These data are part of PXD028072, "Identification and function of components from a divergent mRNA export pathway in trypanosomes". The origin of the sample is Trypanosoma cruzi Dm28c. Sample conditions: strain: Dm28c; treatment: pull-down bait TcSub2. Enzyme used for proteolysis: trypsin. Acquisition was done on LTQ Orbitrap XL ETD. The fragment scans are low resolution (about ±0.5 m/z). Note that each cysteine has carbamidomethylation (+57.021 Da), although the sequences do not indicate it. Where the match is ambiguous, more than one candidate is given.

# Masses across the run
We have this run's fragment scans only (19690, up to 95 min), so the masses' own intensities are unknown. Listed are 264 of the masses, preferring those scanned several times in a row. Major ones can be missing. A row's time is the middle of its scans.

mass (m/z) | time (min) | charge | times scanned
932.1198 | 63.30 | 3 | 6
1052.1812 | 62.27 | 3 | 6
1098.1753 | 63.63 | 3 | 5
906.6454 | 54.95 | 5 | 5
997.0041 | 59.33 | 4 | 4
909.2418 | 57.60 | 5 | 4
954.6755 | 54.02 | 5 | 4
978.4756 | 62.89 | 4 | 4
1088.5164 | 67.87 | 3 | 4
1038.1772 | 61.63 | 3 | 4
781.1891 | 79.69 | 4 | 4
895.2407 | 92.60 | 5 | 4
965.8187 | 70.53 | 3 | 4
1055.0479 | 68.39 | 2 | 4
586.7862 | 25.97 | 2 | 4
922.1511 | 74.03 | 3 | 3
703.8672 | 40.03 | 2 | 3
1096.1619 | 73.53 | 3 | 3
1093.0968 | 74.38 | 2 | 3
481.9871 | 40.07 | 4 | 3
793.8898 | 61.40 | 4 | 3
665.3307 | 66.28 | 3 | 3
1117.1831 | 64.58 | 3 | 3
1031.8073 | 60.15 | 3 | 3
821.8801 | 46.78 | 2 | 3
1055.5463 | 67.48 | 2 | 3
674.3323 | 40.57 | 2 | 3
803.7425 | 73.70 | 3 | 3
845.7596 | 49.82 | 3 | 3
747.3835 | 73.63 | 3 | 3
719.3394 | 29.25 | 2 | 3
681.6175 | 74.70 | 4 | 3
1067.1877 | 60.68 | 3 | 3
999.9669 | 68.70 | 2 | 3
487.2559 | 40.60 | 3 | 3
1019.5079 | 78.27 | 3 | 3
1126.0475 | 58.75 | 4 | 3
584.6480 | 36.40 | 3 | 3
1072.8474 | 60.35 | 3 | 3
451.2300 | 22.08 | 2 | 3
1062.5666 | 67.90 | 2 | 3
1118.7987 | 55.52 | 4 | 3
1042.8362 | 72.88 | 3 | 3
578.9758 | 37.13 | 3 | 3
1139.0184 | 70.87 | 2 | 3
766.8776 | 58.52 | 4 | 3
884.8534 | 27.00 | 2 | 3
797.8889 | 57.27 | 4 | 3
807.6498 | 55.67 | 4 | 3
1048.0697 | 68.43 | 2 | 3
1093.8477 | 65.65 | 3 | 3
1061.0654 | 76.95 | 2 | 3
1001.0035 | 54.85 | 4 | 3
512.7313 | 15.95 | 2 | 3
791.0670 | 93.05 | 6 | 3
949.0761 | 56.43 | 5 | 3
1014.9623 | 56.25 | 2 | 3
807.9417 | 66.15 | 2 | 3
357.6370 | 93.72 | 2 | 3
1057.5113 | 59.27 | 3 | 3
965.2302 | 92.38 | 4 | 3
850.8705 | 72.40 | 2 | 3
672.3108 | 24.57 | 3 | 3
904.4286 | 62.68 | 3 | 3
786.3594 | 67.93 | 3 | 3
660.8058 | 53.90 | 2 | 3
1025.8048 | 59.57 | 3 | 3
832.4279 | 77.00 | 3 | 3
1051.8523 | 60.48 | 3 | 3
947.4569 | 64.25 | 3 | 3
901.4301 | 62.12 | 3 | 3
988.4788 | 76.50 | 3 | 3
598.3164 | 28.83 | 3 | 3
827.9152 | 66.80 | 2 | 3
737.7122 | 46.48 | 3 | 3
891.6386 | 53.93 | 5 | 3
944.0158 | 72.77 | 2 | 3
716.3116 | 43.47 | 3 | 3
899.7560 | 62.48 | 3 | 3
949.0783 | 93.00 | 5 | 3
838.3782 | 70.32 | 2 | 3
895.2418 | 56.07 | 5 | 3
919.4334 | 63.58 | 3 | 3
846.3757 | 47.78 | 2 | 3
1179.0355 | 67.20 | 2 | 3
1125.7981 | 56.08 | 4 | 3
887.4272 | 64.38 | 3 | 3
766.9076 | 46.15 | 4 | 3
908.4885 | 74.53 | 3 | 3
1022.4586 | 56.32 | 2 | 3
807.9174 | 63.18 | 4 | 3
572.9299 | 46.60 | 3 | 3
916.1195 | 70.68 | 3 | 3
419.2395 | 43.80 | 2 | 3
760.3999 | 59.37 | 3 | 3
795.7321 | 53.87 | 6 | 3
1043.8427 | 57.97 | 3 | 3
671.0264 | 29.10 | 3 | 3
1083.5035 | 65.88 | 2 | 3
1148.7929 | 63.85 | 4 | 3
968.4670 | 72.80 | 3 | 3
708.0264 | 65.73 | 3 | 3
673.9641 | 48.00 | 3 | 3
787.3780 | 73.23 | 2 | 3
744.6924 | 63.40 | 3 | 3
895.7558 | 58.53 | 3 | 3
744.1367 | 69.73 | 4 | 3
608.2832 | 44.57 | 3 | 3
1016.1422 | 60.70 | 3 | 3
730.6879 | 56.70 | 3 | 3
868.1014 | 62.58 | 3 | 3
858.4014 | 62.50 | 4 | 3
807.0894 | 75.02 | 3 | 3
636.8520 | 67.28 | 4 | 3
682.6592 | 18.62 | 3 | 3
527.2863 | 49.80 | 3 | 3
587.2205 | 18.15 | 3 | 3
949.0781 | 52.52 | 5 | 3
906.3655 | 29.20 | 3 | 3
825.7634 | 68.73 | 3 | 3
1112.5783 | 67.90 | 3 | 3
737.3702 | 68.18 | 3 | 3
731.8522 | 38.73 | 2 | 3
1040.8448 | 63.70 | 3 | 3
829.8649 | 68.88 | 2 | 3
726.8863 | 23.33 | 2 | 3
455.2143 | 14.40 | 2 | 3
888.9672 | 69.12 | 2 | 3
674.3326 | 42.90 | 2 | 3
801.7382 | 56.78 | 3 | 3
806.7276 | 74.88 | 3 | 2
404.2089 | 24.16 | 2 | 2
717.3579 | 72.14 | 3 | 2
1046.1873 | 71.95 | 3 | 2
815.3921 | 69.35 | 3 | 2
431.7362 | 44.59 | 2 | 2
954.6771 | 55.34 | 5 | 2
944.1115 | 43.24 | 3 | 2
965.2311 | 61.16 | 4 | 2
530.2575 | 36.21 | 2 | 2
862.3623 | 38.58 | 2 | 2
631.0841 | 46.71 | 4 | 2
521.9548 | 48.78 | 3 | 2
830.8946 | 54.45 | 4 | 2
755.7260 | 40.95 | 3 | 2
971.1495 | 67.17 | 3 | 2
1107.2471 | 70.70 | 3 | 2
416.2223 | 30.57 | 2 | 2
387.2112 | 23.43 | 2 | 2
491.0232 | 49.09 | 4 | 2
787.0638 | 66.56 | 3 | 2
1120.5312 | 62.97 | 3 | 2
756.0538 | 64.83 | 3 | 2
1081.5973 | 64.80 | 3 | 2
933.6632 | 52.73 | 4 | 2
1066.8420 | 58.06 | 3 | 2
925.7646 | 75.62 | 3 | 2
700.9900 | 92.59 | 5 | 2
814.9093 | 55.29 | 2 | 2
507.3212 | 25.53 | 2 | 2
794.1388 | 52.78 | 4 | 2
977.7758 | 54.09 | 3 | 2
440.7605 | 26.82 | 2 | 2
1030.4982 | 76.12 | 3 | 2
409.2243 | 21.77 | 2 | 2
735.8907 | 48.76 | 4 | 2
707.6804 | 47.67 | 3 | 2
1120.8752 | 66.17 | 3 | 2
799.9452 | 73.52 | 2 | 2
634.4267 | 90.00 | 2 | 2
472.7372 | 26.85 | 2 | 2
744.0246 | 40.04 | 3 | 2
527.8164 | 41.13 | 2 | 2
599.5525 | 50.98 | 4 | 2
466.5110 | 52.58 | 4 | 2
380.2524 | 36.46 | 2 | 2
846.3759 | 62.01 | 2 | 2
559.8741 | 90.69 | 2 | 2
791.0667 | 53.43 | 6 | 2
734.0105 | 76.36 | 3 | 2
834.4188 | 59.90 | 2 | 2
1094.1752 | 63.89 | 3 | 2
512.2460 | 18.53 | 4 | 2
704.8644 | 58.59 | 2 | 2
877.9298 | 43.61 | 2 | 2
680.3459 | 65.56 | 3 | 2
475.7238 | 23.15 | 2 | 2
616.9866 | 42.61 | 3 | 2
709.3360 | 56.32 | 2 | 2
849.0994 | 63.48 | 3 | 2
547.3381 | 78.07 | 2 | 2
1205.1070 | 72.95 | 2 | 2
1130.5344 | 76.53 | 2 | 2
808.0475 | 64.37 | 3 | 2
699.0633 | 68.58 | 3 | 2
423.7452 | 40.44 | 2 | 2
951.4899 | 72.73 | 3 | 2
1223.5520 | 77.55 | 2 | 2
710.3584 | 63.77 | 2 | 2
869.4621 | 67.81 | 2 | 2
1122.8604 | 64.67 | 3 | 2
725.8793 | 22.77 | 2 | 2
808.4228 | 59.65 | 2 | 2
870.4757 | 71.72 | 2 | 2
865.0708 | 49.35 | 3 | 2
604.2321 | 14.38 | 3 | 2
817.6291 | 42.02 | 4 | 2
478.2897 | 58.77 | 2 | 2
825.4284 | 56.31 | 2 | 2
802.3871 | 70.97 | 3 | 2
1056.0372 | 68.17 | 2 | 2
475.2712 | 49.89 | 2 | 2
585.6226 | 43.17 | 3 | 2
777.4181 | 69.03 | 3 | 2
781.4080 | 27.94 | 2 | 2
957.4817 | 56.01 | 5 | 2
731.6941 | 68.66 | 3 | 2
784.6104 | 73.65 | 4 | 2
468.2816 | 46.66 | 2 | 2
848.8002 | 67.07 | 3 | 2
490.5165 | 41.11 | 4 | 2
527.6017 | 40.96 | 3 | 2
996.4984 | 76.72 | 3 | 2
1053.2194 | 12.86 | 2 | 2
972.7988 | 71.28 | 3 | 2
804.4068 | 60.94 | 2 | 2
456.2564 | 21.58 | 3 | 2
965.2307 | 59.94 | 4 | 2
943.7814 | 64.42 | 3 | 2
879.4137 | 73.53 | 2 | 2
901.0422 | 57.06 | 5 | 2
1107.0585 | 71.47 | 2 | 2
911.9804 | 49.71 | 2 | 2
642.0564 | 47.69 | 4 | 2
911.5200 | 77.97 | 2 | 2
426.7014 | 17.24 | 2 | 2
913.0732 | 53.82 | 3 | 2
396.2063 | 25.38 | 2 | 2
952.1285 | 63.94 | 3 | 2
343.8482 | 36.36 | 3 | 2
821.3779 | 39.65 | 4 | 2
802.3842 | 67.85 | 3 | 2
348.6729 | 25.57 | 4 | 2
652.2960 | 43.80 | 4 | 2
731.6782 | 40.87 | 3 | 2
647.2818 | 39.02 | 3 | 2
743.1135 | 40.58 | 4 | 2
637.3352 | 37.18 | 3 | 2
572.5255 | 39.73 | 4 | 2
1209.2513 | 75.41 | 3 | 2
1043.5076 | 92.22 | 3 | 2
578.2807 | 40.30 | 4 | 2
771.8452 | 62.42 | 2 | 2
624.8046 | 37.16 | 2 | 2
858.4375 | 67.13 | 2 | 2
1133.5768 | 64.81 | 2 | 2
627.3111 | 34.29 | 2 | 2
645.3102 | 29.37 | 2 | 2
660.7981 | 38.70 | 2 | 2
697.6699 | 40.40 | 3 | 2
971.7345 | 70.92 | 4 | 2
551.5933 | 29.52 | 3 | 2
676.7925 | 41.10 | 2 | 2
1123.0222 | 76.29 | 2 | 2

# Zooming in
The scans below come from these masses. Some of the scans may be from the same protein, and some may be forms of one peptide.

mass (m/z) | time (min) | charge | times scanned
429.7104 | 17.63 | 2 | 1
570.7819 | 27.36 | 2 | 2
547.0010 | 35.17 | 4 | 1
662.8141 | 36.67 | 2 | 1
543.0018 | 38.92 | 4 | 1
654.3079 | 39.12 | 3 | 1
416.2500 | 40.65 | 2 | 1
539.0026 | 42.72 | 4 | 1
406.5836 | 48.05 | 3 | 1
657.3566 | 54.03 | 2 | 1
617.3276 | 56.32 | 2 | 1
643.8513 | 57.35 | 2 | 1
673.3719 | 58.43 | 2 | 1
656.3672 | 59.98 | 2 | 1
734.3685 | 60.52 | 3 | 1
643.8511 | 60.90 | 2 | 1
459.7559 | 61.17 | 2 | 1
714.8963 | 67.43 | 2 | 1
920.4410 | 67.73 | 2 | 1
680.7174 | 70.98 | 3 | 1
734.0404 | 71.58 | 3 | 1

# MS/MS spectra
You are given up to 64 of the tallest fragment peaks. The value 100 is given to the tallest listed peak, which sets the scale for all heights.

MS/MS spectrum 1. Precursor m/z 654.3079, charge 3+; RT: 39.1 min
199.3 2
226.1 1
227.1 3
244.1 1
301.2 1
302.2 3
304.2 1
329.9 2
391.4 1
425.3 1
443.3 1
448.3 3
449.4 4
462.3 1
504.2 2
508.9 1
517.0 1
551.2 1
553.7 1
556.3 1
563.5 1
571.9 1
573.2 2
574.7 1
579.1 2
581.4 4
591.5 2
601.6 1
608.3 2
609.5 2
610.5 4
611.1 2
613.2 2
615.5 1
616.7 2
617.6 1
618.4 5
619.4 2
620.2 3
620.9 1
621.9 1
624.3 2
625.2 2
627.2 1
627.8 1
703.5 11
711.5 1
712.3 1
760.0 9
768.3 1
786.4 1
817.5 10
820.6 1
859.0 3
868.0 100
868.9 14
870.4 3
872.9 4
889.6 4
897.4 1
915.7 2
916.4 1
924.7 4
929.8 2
Matches:
1. IITDIEDEENREAEER	near certain
From: Retrotransposon hot spot (RHS) protein (TCDM_06700, V5BBB7)
Peak annotations: b2 (227.1); y14+++ (579.1); y9++ (581.4); y11++ (703.5); y12++ (760.0); y13++ (817.5); y14-H2O++ (859.0); y14++ (868.0); y15++ (924.7)

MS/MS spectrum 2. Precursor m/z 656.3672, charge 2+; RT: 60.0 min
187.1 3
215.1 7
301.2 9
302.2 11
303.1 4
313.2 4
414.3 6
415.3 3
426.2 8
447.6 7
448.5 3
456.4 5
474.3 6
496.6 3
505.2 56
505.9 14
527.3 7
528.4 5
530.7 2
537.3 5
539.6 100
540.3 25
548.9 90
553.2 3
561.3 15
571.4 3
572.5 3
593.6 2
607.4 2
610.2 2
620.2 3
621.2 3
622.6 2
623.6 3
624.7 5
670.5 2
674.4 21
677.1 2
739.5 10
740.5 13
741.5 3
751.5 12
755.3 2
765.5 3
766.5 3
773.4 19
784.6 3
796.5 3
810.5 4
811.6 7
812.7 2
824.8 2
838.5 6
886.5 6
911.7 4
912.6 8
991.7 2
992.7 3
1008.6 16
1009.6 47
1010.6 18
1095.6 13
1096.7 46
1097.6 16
Matches:
1. (+26)-NGDLLVLSPTTR	very likely
From: Trans-sialidase (C4B63_26g280, A0A2V2VDU1)
Peak annotations: b3 (313.2); b4 (426.2); y4 (474.3); y10-H2O++ (548.9); y5 (561.3); y6 (674.4); b7 (751.5); y7 (773.4); a8 (810.5); b8 (838.5); y8 (886.5); a10 (1008.6); y10-H2O (1096.7)

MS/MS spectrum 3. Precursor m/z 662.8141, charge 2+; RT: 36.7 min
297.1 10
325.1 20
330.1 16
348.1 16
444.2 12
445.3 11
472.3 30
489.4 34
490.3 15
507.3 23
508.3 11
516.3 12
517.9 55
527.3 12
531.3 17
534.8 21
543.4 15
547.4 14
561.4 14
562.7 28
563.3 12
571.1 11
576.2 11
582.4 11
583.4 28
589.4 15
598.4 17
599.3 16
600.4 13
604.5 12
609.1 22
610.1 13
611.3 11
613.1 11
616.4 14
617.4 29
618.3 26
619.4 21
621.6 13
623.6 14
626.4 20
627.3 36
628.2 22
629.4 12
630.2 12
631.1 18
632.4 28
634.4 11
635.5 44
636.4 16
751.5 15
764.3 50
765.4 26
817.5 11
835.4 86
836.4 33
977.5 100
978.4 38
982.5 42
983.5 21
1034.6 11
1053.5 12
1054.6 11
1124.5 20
Matches:
1. EAAAFAEQTQMK	near certain
From: Eukaryotic translation initiation factor 3 subunit a (TCDM_08229, V5D8P7)
Peak annotations: b4-H2O (325.1); b5-H2O (472.3); y4 (507.3); y4 13C (508.3); y9++ (527.3); b6 (561.4); y11++ (598.4); y5 (635.5); y5 13C (636.4); y6 (764.3); y6 13C (765.4); y7 (835.4); y7 13C (836.4); y8 (982.5); y8 13C (983.5); y9 (1053.5); y10 (1124.5)

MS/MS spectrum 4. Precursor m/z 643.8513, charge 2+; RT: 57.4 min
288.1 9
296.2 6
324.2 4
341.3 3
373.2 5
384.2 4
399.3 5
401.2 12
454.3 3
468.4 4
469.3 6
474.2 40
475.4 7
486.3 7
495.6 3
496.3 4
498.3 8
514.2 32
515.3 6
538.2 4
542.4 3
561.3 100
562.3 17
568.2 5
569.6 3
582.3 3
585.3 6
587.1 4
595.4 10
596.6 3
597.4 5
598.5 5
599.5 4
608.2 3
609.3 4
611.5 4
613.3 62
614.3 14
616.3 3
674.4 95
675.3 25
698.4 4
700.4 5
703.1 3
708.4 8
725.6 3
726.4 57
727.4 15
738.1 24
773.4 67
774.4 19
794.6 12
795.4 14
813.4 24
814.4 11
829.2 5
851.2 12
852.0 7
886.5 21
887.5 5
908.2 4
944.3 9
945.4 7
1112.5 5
Against scan 2, the neutral mass is about 25.03 Da lighter. Shared peaks include that scan's y4, y5, y6, y7 and y8. Shifted by that mass: that scan's b3 to 288.1, b4 to 401.2, b7 to 726.4, b8 to 813.4.
Matches:
1. N(deam)GDLLVLSPTTR	near certain
From: Trans-sialidase (C4B63_26g280, A0A2V2VDU1)
Peak annotations: b3 (288.1); a4 (373.2); b4-NH3 (384.2); b4 (401.2); y4 (474.2); y4 13C (475.4); b5-H2O (496.3); b5 (514.2); b5 13C (515.3); y5 (561.3); y5 13C (562.3); a6 (585.3); b6-H2O (595.4); b6 (613.3); b6 13C (614.3); y6 (674.4); y6 13C (675.3); a7 (698.4); b7-H2O (708.4); b7 (726.4); b7 13C (727.4); y7 (773.4); y7 13C (774.4); b8-H2O (795.4); b8 (813.4); b8 13C (814.4); y8 (886.5); y8 13C (887.5); b11 (1112.5)

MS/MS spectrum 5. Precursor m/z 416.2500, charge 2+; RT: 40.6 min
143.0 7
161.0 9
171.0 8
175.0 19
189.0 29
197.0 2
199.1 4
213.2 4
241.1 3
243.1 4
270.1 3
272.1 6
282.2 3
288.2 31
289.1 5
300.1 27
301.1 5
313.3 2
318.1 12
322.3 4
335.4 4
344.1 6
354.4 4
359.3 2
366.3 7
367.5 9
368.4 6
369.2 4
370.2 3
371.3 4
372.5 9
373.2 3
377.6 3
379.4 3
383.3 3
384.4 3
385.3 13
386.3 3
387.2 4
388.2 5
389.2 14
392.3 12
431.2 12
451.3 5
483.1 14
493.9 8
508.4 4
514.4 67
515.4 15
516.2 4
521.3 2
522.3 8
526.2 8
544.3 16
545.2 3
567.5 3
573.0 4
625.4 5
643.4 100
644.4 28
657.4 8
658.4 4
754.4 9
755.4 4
Matches:
1. TSELLLR	near certain
From: Putative ribonuclease inhibitor (C3747_81g78, A0A2V2WKV0)
Peak annotations: a2 (161.0); b2-H2O (171.0); y1 (175.0); b2 (189.0); y2 (288.2); b3-H2O (300.1); b3 (318.1); y3-H2O (383.3); b4 (431.2); y4 (514.4); y4 13C (515.4); b5 (544.3); b5 13C (545.2); y5-H2O (625.4); y5 (643.4); y5 13C (644.4); b6 (657.4); b6 13C (658.4)

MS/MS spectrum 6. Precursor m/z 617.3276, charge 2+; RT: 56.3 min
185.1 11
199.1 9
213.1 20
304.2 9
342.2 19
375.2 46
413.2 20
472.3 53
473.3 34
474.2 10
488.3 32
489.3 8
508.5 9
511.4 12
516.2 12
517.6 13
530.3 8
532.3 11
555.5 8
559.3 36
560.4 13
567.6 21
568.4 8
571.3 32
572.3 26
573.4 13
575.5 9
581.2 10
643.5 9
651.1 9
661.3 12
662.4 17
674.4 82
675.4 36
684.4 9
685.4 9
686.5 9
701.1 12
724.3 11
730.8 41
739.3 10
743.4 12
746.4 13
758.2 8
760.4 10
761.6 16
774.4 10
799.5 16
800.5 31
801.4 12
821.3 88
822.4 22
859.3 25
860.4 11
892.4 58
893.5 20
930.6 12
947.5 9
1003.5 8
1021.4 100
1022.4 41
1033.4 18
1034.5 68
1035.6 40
Matches:
1. VLEAFDALAER	near certain
From: Eukaryotic translation initiation factor 3 subunit a (TCDM_08229, V5D8P7)
Peak annotations: a2 (185.1); b2 (213.1); y2 (304.2); b3 (342.2); y3 (375.2); b4 (413.2); y4 (488.3); y4 13C (489.3); y9++ (511.4); a5 (532.3); y5 (559.3); y6 (674.4); b7 (746.4); y7 (821.3); y7 13C (822.4); b8 (859.3); b8 13C (860.4); y8 (892.4); y8 13C (893.5); b9 (930.6); y9-H2O (1003.5); y9 (1021.4); y9 13C (1022.4)

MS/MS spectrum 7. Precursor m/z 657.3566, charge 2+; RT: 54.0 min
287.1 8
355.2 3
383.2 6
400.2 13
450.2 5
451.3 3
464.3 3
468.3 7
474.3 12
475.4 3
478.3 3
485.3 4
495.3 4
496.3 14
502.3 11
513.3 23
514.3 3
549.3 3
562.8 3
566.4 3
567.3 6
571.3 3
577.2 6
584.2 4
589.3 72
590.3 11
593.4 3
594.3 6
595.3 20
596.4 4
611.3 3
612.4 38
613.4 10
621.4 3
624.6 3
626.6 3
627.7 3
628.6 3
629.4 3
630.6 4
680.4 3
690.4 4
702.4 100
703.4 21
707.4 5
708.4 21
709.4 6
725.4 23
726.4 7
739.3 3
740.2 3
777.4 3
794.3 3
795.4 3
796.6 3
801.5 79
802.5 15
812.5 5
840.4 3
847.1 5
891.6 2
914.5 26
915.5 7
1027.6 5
Matches:
1. NGDLLVLSPT(fo)TR	toss-up
2. NGDLLVLSPTT(fo)R	toss-up
From: Trans-sialidase (C4B63_26g280, A0A2V2VDU1)
Peak annotations for the leading candidate: b3 (287.1); b4-NH3 (383.2); b4 (400.2); b5-H2O (495.3); b5-NH3 (496.3); y4 (502.3); b5 (513.3); y5-H2O (571.3); y5 (589.3); y5 13C (590.3); b6-H2O (594.3); b6-NH3 (595.3); b6-NH3 13C (596.4); b6 (612.4); b6 13C (613.4); y6 (702.4); y6 13C (703.4); b7-H2O (707.4); b7-NH3 (708.4); b7-NH3 13C (709.4); b7 (725.4); b7 13C (726.4); y7 (801.5); y7 13C (802.5); b8 (812.5); b9-H2O (891.6); y8 (914.5); y8 13C (915.5); y9 (1027.6)

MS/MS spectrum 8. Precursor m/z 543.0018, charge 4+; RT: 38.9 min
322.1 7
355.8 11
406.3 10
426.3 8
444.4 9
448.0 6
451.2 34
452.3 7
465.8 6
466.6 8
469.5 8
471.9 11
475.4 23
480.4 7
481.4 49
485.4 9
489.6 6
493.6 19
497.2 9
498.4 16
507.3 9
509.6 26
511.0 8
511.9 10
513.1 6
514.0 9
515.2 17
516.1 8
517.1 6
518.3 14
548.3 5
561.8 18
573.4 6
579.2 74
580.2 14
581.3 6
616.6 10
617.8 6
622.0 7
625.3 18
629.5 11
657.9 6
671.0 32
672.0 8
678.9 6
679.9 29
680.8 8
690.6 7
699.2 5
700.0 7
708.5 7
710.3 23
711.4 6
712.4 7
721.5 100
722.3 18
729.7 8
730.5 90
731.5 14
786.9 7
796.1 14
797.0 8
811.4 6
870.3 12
Matches:
1. VDRPVFHAGDYTTMQEM(ox)R	near certain
From: Trans-sialidase (C4B63_26g280, A0A2V2VDU1)
Peak annotations: y2 (322.1); y5++ (355.8); y6++ (406.3); b7++ (426.3); y3 (451.2); y3 13C (452.3); y4 (579.2); y4 13C (580.2); b11++ (629.5); b12-H2O++ (671.0); b12++ (679.9); y5 (710.3); y5 13C (711.4); b13-H2O++ (721.5); b13++ (730.5); b14++ (796.1); y6 (811.4)

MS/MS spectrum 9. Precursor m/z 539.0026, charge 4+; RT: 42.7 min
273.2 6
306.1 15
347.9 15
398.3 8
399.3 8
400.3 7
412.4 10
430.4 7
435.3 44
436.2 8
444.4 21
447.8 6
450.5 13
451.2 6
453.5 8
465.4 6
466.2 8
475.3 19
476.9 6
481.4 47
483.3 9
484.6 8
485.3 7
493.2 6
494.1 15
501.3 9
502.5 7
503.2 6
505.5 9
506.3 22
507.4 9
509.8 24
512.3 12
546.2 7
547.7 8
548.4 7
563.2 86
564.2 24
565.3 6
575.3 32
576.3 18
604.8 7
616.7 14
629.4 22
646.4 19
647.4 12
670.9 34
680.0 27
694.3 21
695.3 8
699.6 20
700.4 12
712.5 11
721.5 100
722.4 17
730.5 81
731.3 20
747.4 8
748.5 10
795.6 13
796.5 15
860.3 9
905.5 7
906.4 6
Relative to scan 8, the neutral mass is about 16.00 Da lighter. Recurring here: scan 8's b11++, b12++ and b13++. Moved by the same mass, divided by the ion's charge: scan 8's y2 to 306.1, y3 to 435.3, y4 to 563.2, y5 to 694.3, y6++ to 398.3.
Matches:
1. VDRPVFHAGDYTTMQEMR	near certain
From: Trans-sialidase (C4B63_26g280, A0A2V2VDU1)
Peak annotations: y2 (306.1); y6++ (398.3); y3 (435.3); y3 13C (436.2); b4-NH3 (451.2); y4-NH3 (546.2); y4 (563.2); y4 13C (564.2); y10++ or b16+++ (616.7); b11++ (629.4); b12-H2O++ (670.9); b12++ (680.0); y5 (694.3); y5 13C (695.3); b13-H2O++ (721.5); b13++ (730.5); b15++ (860.3); b8-NH3 (905.5)

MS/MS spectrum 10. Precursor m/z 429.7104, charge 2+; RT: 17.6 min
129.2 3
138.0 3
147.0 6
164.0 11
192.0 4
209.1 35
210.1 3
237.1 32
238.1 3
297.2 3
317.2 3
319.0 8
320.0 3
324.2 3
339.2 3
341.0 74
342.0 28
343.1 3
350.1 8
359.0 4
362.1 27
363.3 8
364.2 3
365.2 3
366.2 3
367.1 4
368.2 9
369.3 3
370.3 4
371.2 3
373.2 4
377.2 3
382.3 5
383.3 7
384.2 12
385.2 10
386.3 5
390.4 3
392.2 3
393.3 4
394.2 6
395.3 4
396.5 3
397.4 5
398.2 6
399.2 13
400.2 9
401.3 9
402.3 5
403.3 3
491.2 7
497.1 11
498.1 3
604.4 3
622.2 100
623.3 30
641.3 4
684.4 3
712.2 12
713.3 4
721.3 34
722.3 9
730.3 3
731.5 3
Matches:
1. HVMESGAK	near certain
From: 40S ribosomal protein S3 (C3747_193g64, A0A2V2X1A2)
Peak annotations: y1 (147.0); a2 (209.1); b2 (237.1); b3-H2O (350.1); y4 (362.1); b3 (368.2); y5 (491.2); b4 (497.1); b4 13C (498.1); y6 (622.2); y6 13C (623.3); b6 (641.3); b7 (712.2); b7 13C (713.3); y7 (721.3); y7 13C (722.3)

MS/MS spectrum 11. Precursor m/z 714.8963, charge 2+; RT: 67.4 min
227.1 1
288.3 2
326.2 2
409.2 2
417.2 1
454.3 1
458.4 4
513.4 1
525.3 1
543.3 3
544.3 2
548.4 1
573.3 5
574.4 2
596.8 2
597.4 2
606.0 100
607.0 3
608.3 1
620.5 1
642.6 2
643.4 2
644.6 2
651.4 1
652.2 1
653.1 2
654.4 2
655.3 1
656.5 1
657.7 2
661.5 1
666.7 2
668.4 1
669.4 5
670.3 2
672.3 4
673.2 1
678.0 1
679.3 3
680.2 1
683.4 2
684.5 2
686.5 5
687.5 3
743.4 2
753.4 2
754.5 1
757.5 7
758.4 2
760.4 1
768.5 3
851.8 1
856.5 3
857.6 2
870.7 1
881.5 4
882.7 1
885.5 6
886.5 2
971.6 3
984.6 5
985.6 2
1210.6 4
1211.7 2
Matches:
1. AFPEVQALDGLLR	near certain
From: a variant or close relative of Eukaryotic translation initiation factor 3 subunit a (TCDM_08229, V5D8P7)
Peak annotations: y4 (458.4); b5 (544.3); y5 (573.3); y5 13C (574.4); y11++ (606.0); y6-NH3 (669.4); y6-NH3 13C (670.3); b6 (672.3); b6 13C (673.2); y6 (686.5); y7 (757.5); y7 13C (758.4); b8 (856.5); b8 13C (857.6); y8 (885.5); y8 13C (886.5); b9 (971.6); y9 (984.6); y9 13C (985.6); y11 (1210.6); y11 13C (1211.7)

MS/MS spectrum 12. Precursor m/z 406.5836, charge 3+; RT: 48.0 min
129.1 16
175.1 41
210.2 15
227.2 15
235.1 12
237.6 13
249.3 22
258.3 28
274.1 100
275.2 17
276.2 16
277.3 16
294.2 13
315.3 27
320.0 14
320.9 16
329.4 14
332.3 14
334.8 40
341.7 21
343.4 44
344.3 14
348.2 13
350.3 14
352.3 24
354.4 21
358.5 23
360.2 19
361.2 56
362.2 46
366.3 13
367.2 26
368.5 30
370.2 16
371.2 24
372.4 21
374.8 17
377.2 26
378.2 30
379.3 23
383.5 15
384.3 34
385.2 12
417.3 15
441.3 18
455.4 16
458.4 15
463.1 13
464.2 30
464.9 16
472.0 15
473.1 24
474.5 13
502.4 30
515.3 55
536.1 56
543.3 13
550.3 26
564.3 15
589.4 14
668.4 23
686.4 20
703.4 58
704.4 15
Matches:
1. FKLLSNLQVR	near certain
From: 40S ribosomal protein S3 (C3747_193g64, A0A2V2X1A2)
Peak annotations: y1 (175.1); y2 (274.1); y5++ (315.3); b6-H2O++ (343.4); b6++ (352.3); a3 (361.2); y3-H2O (384.3); y8++ (472.0); b8++ (473.1); b4 (502.4); y4 (515.3); y9++ (536.1); b5 (589.4); b6 (703.4); b6 13C (704.4)

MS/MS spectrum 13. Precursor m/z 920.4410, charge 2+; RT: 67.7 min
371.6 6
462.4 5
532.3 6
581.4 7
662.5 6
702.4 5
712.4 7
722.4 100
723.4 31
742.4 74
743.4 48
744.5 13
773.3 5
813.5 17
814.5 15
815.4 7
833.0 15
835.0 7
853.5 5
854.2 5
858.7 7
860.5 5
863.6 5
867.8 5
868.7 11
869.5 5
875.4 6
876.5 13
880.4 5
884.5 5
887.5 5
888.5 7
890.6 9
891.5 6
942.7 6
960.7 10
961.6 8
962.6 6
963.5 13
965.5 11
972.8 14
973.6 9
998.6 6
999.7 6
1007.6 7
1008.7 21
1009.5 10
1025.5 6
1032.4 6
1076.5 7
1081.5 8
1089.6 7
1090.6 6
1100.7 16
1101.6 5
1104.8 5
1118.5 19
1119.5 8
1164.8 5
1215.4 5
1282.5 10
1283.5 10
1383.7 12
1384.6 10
Matches:
1. LMVLTSDDGWPYTWR	near certain
From: Retrotransposon hot spot (RHS) protein (TCDM_06700, V5BBB7)
Peak annotations: y3 (462.4); y5 (722.4); y5 13C (723.4); b7-H2O (742.4); b8 (875.4); y7 (965.5); b10-H2O (1100.7); b10-H2O 13C (1101.6); b10 (1118.5); b10 13C (1119.5); y10 (1282.5); y10 13C (1283.5); y11 (1383.7); y11 13C (1384.6)

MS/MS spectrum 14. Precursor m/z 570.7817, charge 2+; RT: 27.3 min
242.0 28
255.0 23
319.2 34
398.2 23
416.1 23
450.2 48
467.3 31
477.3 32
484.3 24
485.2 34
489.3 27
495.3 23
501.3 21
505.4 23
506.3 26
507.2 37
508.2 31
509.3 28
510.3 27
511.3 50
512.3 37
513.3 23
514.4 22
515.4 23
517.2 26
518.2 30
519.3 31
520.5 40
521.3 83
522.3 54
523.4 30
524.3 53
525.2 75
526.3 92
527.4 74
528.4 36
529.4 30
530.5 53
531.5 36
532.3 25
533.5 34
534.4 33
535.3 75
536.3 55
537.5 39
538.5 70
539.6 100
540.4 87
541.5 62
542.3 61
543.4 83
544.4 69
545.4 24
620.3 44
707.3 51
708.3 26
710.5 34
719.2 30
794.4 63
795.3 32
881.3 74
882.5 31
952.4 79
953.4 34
Matches:
1. TSASSSVAMTAK	near certain
From: Uncharacterized protein (TCDM_09134, V5AQR9)
Peak annotations: b3-H2O (242.0); y3 (319.2); y8++ (398.2); b5-H2O (416.1); y4 (450.2); y5 (521.3); y6 (620.3); y7 (707.3); y7 13C (708.3); y8 (794.4); y8 13C (795.3); y9 (881.3); y9 13C (882.5); y10 (952.4); y10 13C (953.4)

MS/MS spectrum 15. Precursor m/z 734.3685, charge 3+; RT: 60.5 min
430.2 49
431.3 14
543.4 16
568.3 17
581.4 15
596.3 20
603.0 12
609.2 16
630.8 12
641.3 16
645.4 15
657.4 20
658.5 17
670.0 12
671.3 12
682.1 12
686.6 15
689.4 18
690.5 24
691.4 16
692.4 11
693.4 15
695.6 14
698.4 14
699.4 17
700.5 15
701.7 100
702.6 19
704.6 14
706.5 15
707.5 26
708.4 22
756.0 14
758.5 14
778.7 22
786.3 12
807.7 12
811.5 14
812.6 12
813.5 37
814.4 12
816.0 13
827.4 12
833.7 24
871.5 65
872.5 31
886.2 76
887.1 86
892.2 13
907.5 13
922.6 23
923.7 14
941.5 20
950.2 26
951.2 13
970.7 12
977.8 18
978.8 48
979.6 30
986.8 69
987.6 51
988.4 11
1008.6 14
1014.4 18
Matches:
1. TQPAAAMDVEFVQGVNLPGEK	near certain
From: Uncharacterized protein (TCDM_02061, V5BX10)
Peak annotations: y4 (430.2); y4 13C (431.3); y5 (543.4); b11++ (581.4); b12++ (630.8); y6 (657.4); b7 (671.3); b8 (786.3); y8 (813.5); y8 13C (814.4); b17++ (886.2); y9 (941.5); y19++ (986.8); b10 (1014.4)

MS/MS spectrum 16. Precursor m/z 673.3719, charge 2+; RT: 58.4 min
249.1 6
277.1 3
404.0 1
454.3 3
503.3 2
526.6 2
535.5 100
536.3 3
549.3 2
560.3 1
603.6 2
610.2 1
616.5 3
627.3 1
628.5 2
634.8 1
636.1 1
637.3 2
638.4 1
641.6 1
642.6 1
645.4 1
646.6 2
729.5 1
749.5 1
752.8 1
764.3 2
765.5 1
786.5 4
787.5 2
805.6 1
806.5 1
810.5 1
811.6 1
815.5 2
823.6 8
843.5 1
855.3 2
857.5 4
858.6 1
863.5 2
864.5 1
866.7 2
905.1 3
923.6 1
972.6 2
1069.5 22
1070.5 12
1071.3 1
Matches:
1. YIPDAGLLNEIK	near certain
From: Retrotransposon hot spot (RHS) protein (TCDM_06700, V5BBB7)
Peak annotations: a2 (249.1); b2 (277.1); y10++ (535.5); y5 (616.5); y7 (786.5); y7 13C (787.5); y8 (857.5); y8 13C (858.6); y10 or b10-NH3 (1069.5)

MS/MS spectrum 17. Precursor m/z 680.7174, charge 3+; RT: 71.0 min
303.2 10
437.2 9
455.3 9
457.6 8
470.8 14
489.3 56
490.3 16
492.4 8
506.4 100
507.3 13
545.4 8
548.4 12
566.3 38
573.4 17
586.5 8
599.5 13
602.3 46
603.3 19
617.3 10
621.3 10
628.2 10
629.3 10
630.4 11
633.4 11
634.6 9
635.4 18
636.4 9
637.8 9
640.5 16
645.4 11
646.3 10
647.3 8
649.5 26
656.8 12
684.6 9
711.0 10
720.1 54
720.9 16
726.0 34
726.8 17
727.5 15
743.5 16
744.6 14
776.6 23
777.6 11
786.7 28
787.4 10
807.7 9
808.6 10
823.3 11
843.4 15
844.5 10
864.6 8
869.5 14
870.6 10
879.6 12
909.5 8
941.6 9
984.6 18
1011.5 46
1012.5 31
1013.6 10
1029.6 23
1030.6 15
Matches:
1. IAQLFGLQSAPAGLALWQR	near certain
From: Eukaryotic translation initiation factor 3 subunit a (TCDM_08229, V5D8P7)
Peak annotations: y2 (303.2); y8++ (457.6); y3 (489.3); y3 13C (490.3); y9++ (506.4); a5 (545.4); b5 (573.4); b12++ (599.5); y4 (602.3); y4 13C (603.3); b6 (630.4); y12++ (649.5); b14++ (684.6); b15++ (720.1); b7 (743.5); b16++ (776.6); y7 (843.4); y7 13C (844.5); y16++ (864.6); b17++ (869.5); y9 (1011.5); y9 13C (1012.5); b10 (1029.6); b10 13C (1030.6)

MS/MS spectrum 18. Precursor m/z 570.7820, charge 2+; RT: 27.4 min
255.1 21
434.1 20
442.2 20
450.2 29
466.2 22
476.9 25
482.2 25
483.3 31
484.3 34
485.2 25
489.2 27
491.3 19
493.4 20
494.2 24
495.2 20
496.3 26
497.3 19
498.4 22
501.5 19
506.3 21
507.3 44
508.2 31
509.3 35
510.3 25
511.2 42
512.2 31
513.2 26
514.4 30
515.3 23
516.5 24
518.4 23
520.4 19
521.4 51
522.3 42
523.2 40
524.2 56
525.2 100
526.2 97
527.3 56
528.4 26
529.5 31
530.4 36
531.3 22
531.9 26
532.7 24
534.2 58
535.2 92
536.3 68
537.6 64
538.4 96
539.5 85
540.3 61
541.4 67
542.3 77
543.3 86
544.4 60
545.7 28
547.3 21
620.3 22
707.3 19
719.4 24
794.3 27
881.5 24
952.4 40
Same precursor as scan 14 and at about the same time. Recurring here: that scan's y4, y7, y8, y9 and y10.
Matches:
1. TSASSSVAMTAK	very likely
From: Uncharacterized protein (TCDM_09134, V5AQR9)
Peak annotations: b5 (434.1); y4 (450.2); y10++ (476.9); y11++ (520.4); y5 or b6 (521.4); b7 or y6 (620.3); y7 (707.3); y8 (794.3); y9 (881.5); y10 (952.4)

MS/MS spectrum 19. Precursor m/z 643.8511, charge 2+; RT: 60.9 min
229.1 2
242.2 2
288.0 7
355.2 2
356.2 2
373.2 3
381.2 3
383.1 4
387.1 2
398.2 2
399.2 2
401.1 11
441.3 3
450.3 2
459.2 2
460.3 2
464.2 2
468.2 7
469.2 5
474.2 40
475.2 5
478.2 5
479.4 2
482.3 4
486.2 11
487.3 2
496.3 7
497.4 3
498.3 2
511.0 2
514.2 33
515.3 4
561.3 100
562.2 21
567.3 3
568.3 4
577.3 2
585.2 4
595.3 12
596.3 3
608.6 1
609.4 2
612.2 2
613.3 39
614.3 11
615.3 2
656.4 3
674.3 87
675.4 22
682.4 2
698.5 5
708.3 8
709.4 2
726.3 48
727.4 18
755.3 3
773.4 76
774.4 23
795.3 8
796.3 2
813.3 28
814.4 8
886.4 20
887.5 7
The same precursor as scan 4, but 4 min later. The peaks in common include scan 4's b6, b7, b8, y4, y5, y6, y7 and y8.
Matches:
1. N(deam)GDLLVLSPTTR	near certain
From: Trans-sialidase (C4B63_26g280, A0A2V2VDU1)
Peak annotations: b3 (288.0); b4-H2O (383.1); b4 (401.1); y4 (474.2); y4 13C (475.2); a5 (486.2); b5-H2O (496.3); b5-H2O 13C (497.4); b5 (514.2); b5 13C (515.3); y5 (561.3); y5 13C (562.2); b6-H2O (595.3); b6 (613.3); b6 13C (614.3); y6-H2O (656.4); y6 (674.3); y6 13C (675.4); b7-H2O (708.3); b7 (726.3); b7 13C (727.4); y7-H2O (755.3); y7 (773.4); y7 13C (774.4); b8-H2O (795.3); b8 (813.3); b8 13C (814.4); y8 (886.4); y8 13C (887.5)

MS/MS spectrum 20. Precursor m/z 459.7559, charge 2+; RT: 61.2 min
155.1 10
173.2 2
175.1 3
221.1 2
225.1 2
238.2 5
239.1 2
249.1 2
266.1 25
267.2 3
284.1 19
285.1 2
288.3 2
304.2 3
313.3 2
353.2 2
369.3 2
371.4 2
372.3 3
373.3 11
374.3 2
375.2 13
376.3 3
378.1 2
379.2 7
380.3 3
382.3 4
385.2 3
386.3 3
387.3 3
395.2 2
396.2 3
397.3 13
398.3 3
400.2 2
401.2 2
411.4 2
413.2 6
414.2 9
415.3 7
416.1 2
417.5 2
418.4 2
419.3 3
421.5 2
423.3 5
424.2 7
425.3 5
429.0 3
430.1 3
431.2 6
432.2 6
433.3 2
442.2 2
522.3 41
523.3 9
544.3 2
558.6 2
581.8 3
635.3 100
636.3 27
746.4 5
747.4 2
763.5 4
Matches:
1. (ac)-LQLFAER	very likely
From: 40S ribosomal protein S3 (C3747_193g64, A0A2V2X1A2)
Peak annotations: y1 (175.1); b2-H2O (266.1); b2 (284.1); y2 (304.2); a3 (369.3); y6-H2O++ (373.3); y3 (375.2); y3 13C (376.3); b3-H2O (379.2); b3 (397.3); b3 13C (398.3); y4 (522.3); y4 13C (523.3); b4 (544.3); y5 (635.3); y5 13C (636.3); y6-NH3 (746.4); y6-NH3 13C (747.4); y6 (763.5)

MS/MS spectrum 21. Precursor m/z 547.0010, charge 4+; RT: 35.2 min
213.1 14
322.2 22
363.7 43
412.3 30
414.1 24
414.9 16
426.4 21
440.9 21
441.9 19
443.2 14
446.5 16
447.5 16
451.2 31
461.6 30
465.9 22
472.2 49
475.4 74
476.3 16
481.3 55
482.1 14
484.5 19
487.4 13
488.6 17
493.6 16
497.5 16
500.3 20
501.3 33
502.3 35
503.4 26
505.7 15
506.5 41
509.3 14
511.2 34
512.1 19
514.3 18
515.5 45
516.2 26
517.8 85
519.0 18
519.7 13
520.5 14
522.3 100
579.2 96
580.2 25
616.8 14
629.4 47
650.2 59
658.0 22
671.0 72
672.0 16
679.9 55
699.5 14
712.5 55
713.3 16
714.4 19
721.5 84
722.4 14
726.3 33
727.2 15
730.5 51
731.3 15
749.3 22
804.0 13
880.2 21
Against scan 8, the neutral mass is about 16.00 Da heavier. Recurring here: scan 8's b7++, b11++, b12++, b13++, y2, y3 and y4. Shifted by that mass, divided by the ion's charge: that scan's b14++ to 804.0, y5 to 726.3, y5++ to 363.7.
Matches:
1. VDRPVFHAGDYTTM(ox)QEM(ox)R	near certain
From: Trans-sialidase (C4B63_26g280, A0A2V2VDU1)
Peak annotations: y2 (322.2); y5++ (363.7); b7++ (426.4); y3 (451.2); y4 (579.2); y4 13C (580.2); b11++ (629.4); b17+++ or b12-H2O++ (671.0); b12++ (679.9); b6 (714.4); y5 (726.3); y5 13C (727.2); b13++ (730.5); b14++ (804.0)

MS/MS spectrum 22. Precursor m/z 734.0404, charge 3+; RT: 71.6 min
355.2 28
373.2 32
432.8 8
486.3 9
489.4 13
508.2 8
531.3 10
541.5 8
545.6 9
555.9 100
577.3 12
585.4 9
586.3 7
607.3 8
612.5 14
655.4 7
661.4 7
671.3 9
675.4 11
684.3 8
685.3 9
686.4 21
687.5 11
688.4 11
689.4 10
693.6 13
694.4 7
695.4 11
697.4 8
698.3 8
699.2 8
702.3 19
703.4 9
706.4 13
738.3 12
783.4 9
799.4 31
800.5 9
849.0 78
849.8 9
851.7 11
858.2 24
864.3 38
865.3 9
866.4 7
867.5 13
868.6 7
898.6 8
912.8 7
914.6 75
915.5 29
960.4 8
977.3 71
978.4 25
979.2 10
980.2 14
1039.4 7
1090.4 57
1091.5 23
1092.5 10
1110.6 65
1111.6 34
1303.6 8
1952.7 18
Matches:
1. SM(ox)QNEEEILPDVITVLEPK	near certain
From: 40S ribosomal protein S3 (C3747_193g64, A0A2V2X1A2)
Peak annotations: y3-H2O (355.2); y3 (373.2); b7++ (432.8); y4 (486.3); b8++ (489.4); b9++ (545.6); y10++ (555.9); y5 (585.4); y11++ (612.5); y6 (686.4); y6 13C (687.5); y7 (799.4); y7 13C (800.5); b15-H2O++ (849.0); b15++ (858.2); b7 (864.3); b7 13C (865.3); y8 (898.6); b16++ (914.6); b8-NH3 (960.4); b8 (977.3); b8 13C (978.4); b9 (1090.4); b9 13C (1091.5); y10 (1110.6); y10 13C (1111.6)

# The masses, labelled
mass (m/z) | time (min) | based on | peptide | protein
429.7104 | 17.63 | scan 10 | HVMESGAK | 40S ribosomal protein S3 (A0A2V2X1A2)
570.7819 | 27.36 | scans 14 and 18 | TSASSSVAMTAK | Uncharacterized protein (V5AQR9)
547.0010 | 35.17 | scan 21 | VDRPVFHAGDYTTM(ox)QEM(ox)R | Trans-sialidase (A0A2V2VDU1)
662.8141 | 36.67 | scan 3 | EAAAFAEQTQMK | Eukaryotic translation initiation factor 3 subunit a (V5D8P7)
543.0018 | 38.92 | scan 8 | VDRPVFHAGDYTTMQEM(ox)R | Trans-sialidase (A0A2V2VDU1)
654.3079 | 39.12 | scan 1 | IITDIEDEENREAEER | Retrotransposon hot spot (RHS) protein (V5BBB7)
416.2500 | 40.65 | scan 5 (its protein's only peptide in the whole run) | TSELLLR | Putative ribonuclease inhibitor (A0A2V2WKV0) (rests on one peptide)
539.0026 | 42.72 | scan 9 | VDRPVFHAGDYTTMQEMR | Trans-sialidase (A0A2V2VDU1)
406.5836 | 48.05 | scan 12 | FKLLSNLQVR | 40S ribosomal protein S3 (A0A2V2X1A2)
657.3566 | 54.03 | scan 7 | NGDLLVLSPT(fo)TR (site uncertain) | Trans-sialidase (A0A2V2VDU1)
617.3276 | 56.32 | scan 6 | VLEAFDALAER | Eukaryotic translation initiation factor 3 subunit a (V5D8P7)
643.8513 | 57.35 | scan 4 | N(deam)GDLLVLSPTTR | Trans-sialidase (A0A2V2VDU1)
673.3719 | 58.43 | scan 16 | YIPDAGLLNEIK | Retrotransposon hot spot (RHS) protein (V5BBB7)
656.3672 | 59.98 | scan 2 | (+26)-NGDLLVLSPTTR | Trans-sialidase (A0A2V2VDU1)
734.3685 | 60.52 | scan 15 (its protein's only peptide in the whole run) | TQPAAAMDVEFVQGVNLPGEK | Uncharacterized protein (V5BX10) (rests on one peptide)
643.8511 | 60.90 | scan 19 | N(deam)GDLLVLSPTTR | Trans-sialidase (A0A2V2VDU1)
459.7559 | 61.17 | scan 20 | (ac)-LQLFAER | 40S ribosomal protein S3 (A0A2V2X1A2)
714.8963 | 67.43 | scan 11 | AFPEVQALDGLLR | a variant or close relative of Eukaryotic translation initiation factor 3 subunit a (V5D8P7)
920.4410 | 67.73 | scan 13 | LMVLTSDDGWPYTWR | Retrotransposon hot spot (RHS) protein (V5BBB7)
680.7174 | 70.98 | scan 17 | IAQLFGLQSAPAGLALWQR | Eukaryotic translation initiation factor 3 subunit a (V5D8P7)
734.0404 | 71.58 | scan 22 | SM(ox)QNEEEILPDVITVLEPK | 40S ribosomal protein S3 (A0A2V2X1A2)

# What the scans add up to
- Scans 1, 13 and 16: 3 peptides of Retrotransposon hot spot (RHS) protein (TCDM_06700, V5BBB7). These scans cover residues 171-186, 256-267 and 407-421 of its 942 residues.
- Scans 2, 4, 7, 8, 9, 19 and 21: 2 peptides of Trans-sialidase (C4B63_26g280, A0A2V2VDU1). These scans cover residues 270-287 and 298-309 of its 316 residues.
- Scans 3, 6, 11 and 17: 4 peptides of Eukaryotic translation initiation factor 3 subunit a (TCDM_08229, V5D8P7) or of its close relatives.
- Scans 10, 12, 20 and 22: 4 peptides of 40S ribosomal protein S3 (C3747_193g64, A0A2V2X1A2). These scans cover residues 83-89, 106-115, 124-131 and 192-210 of its 214 residues.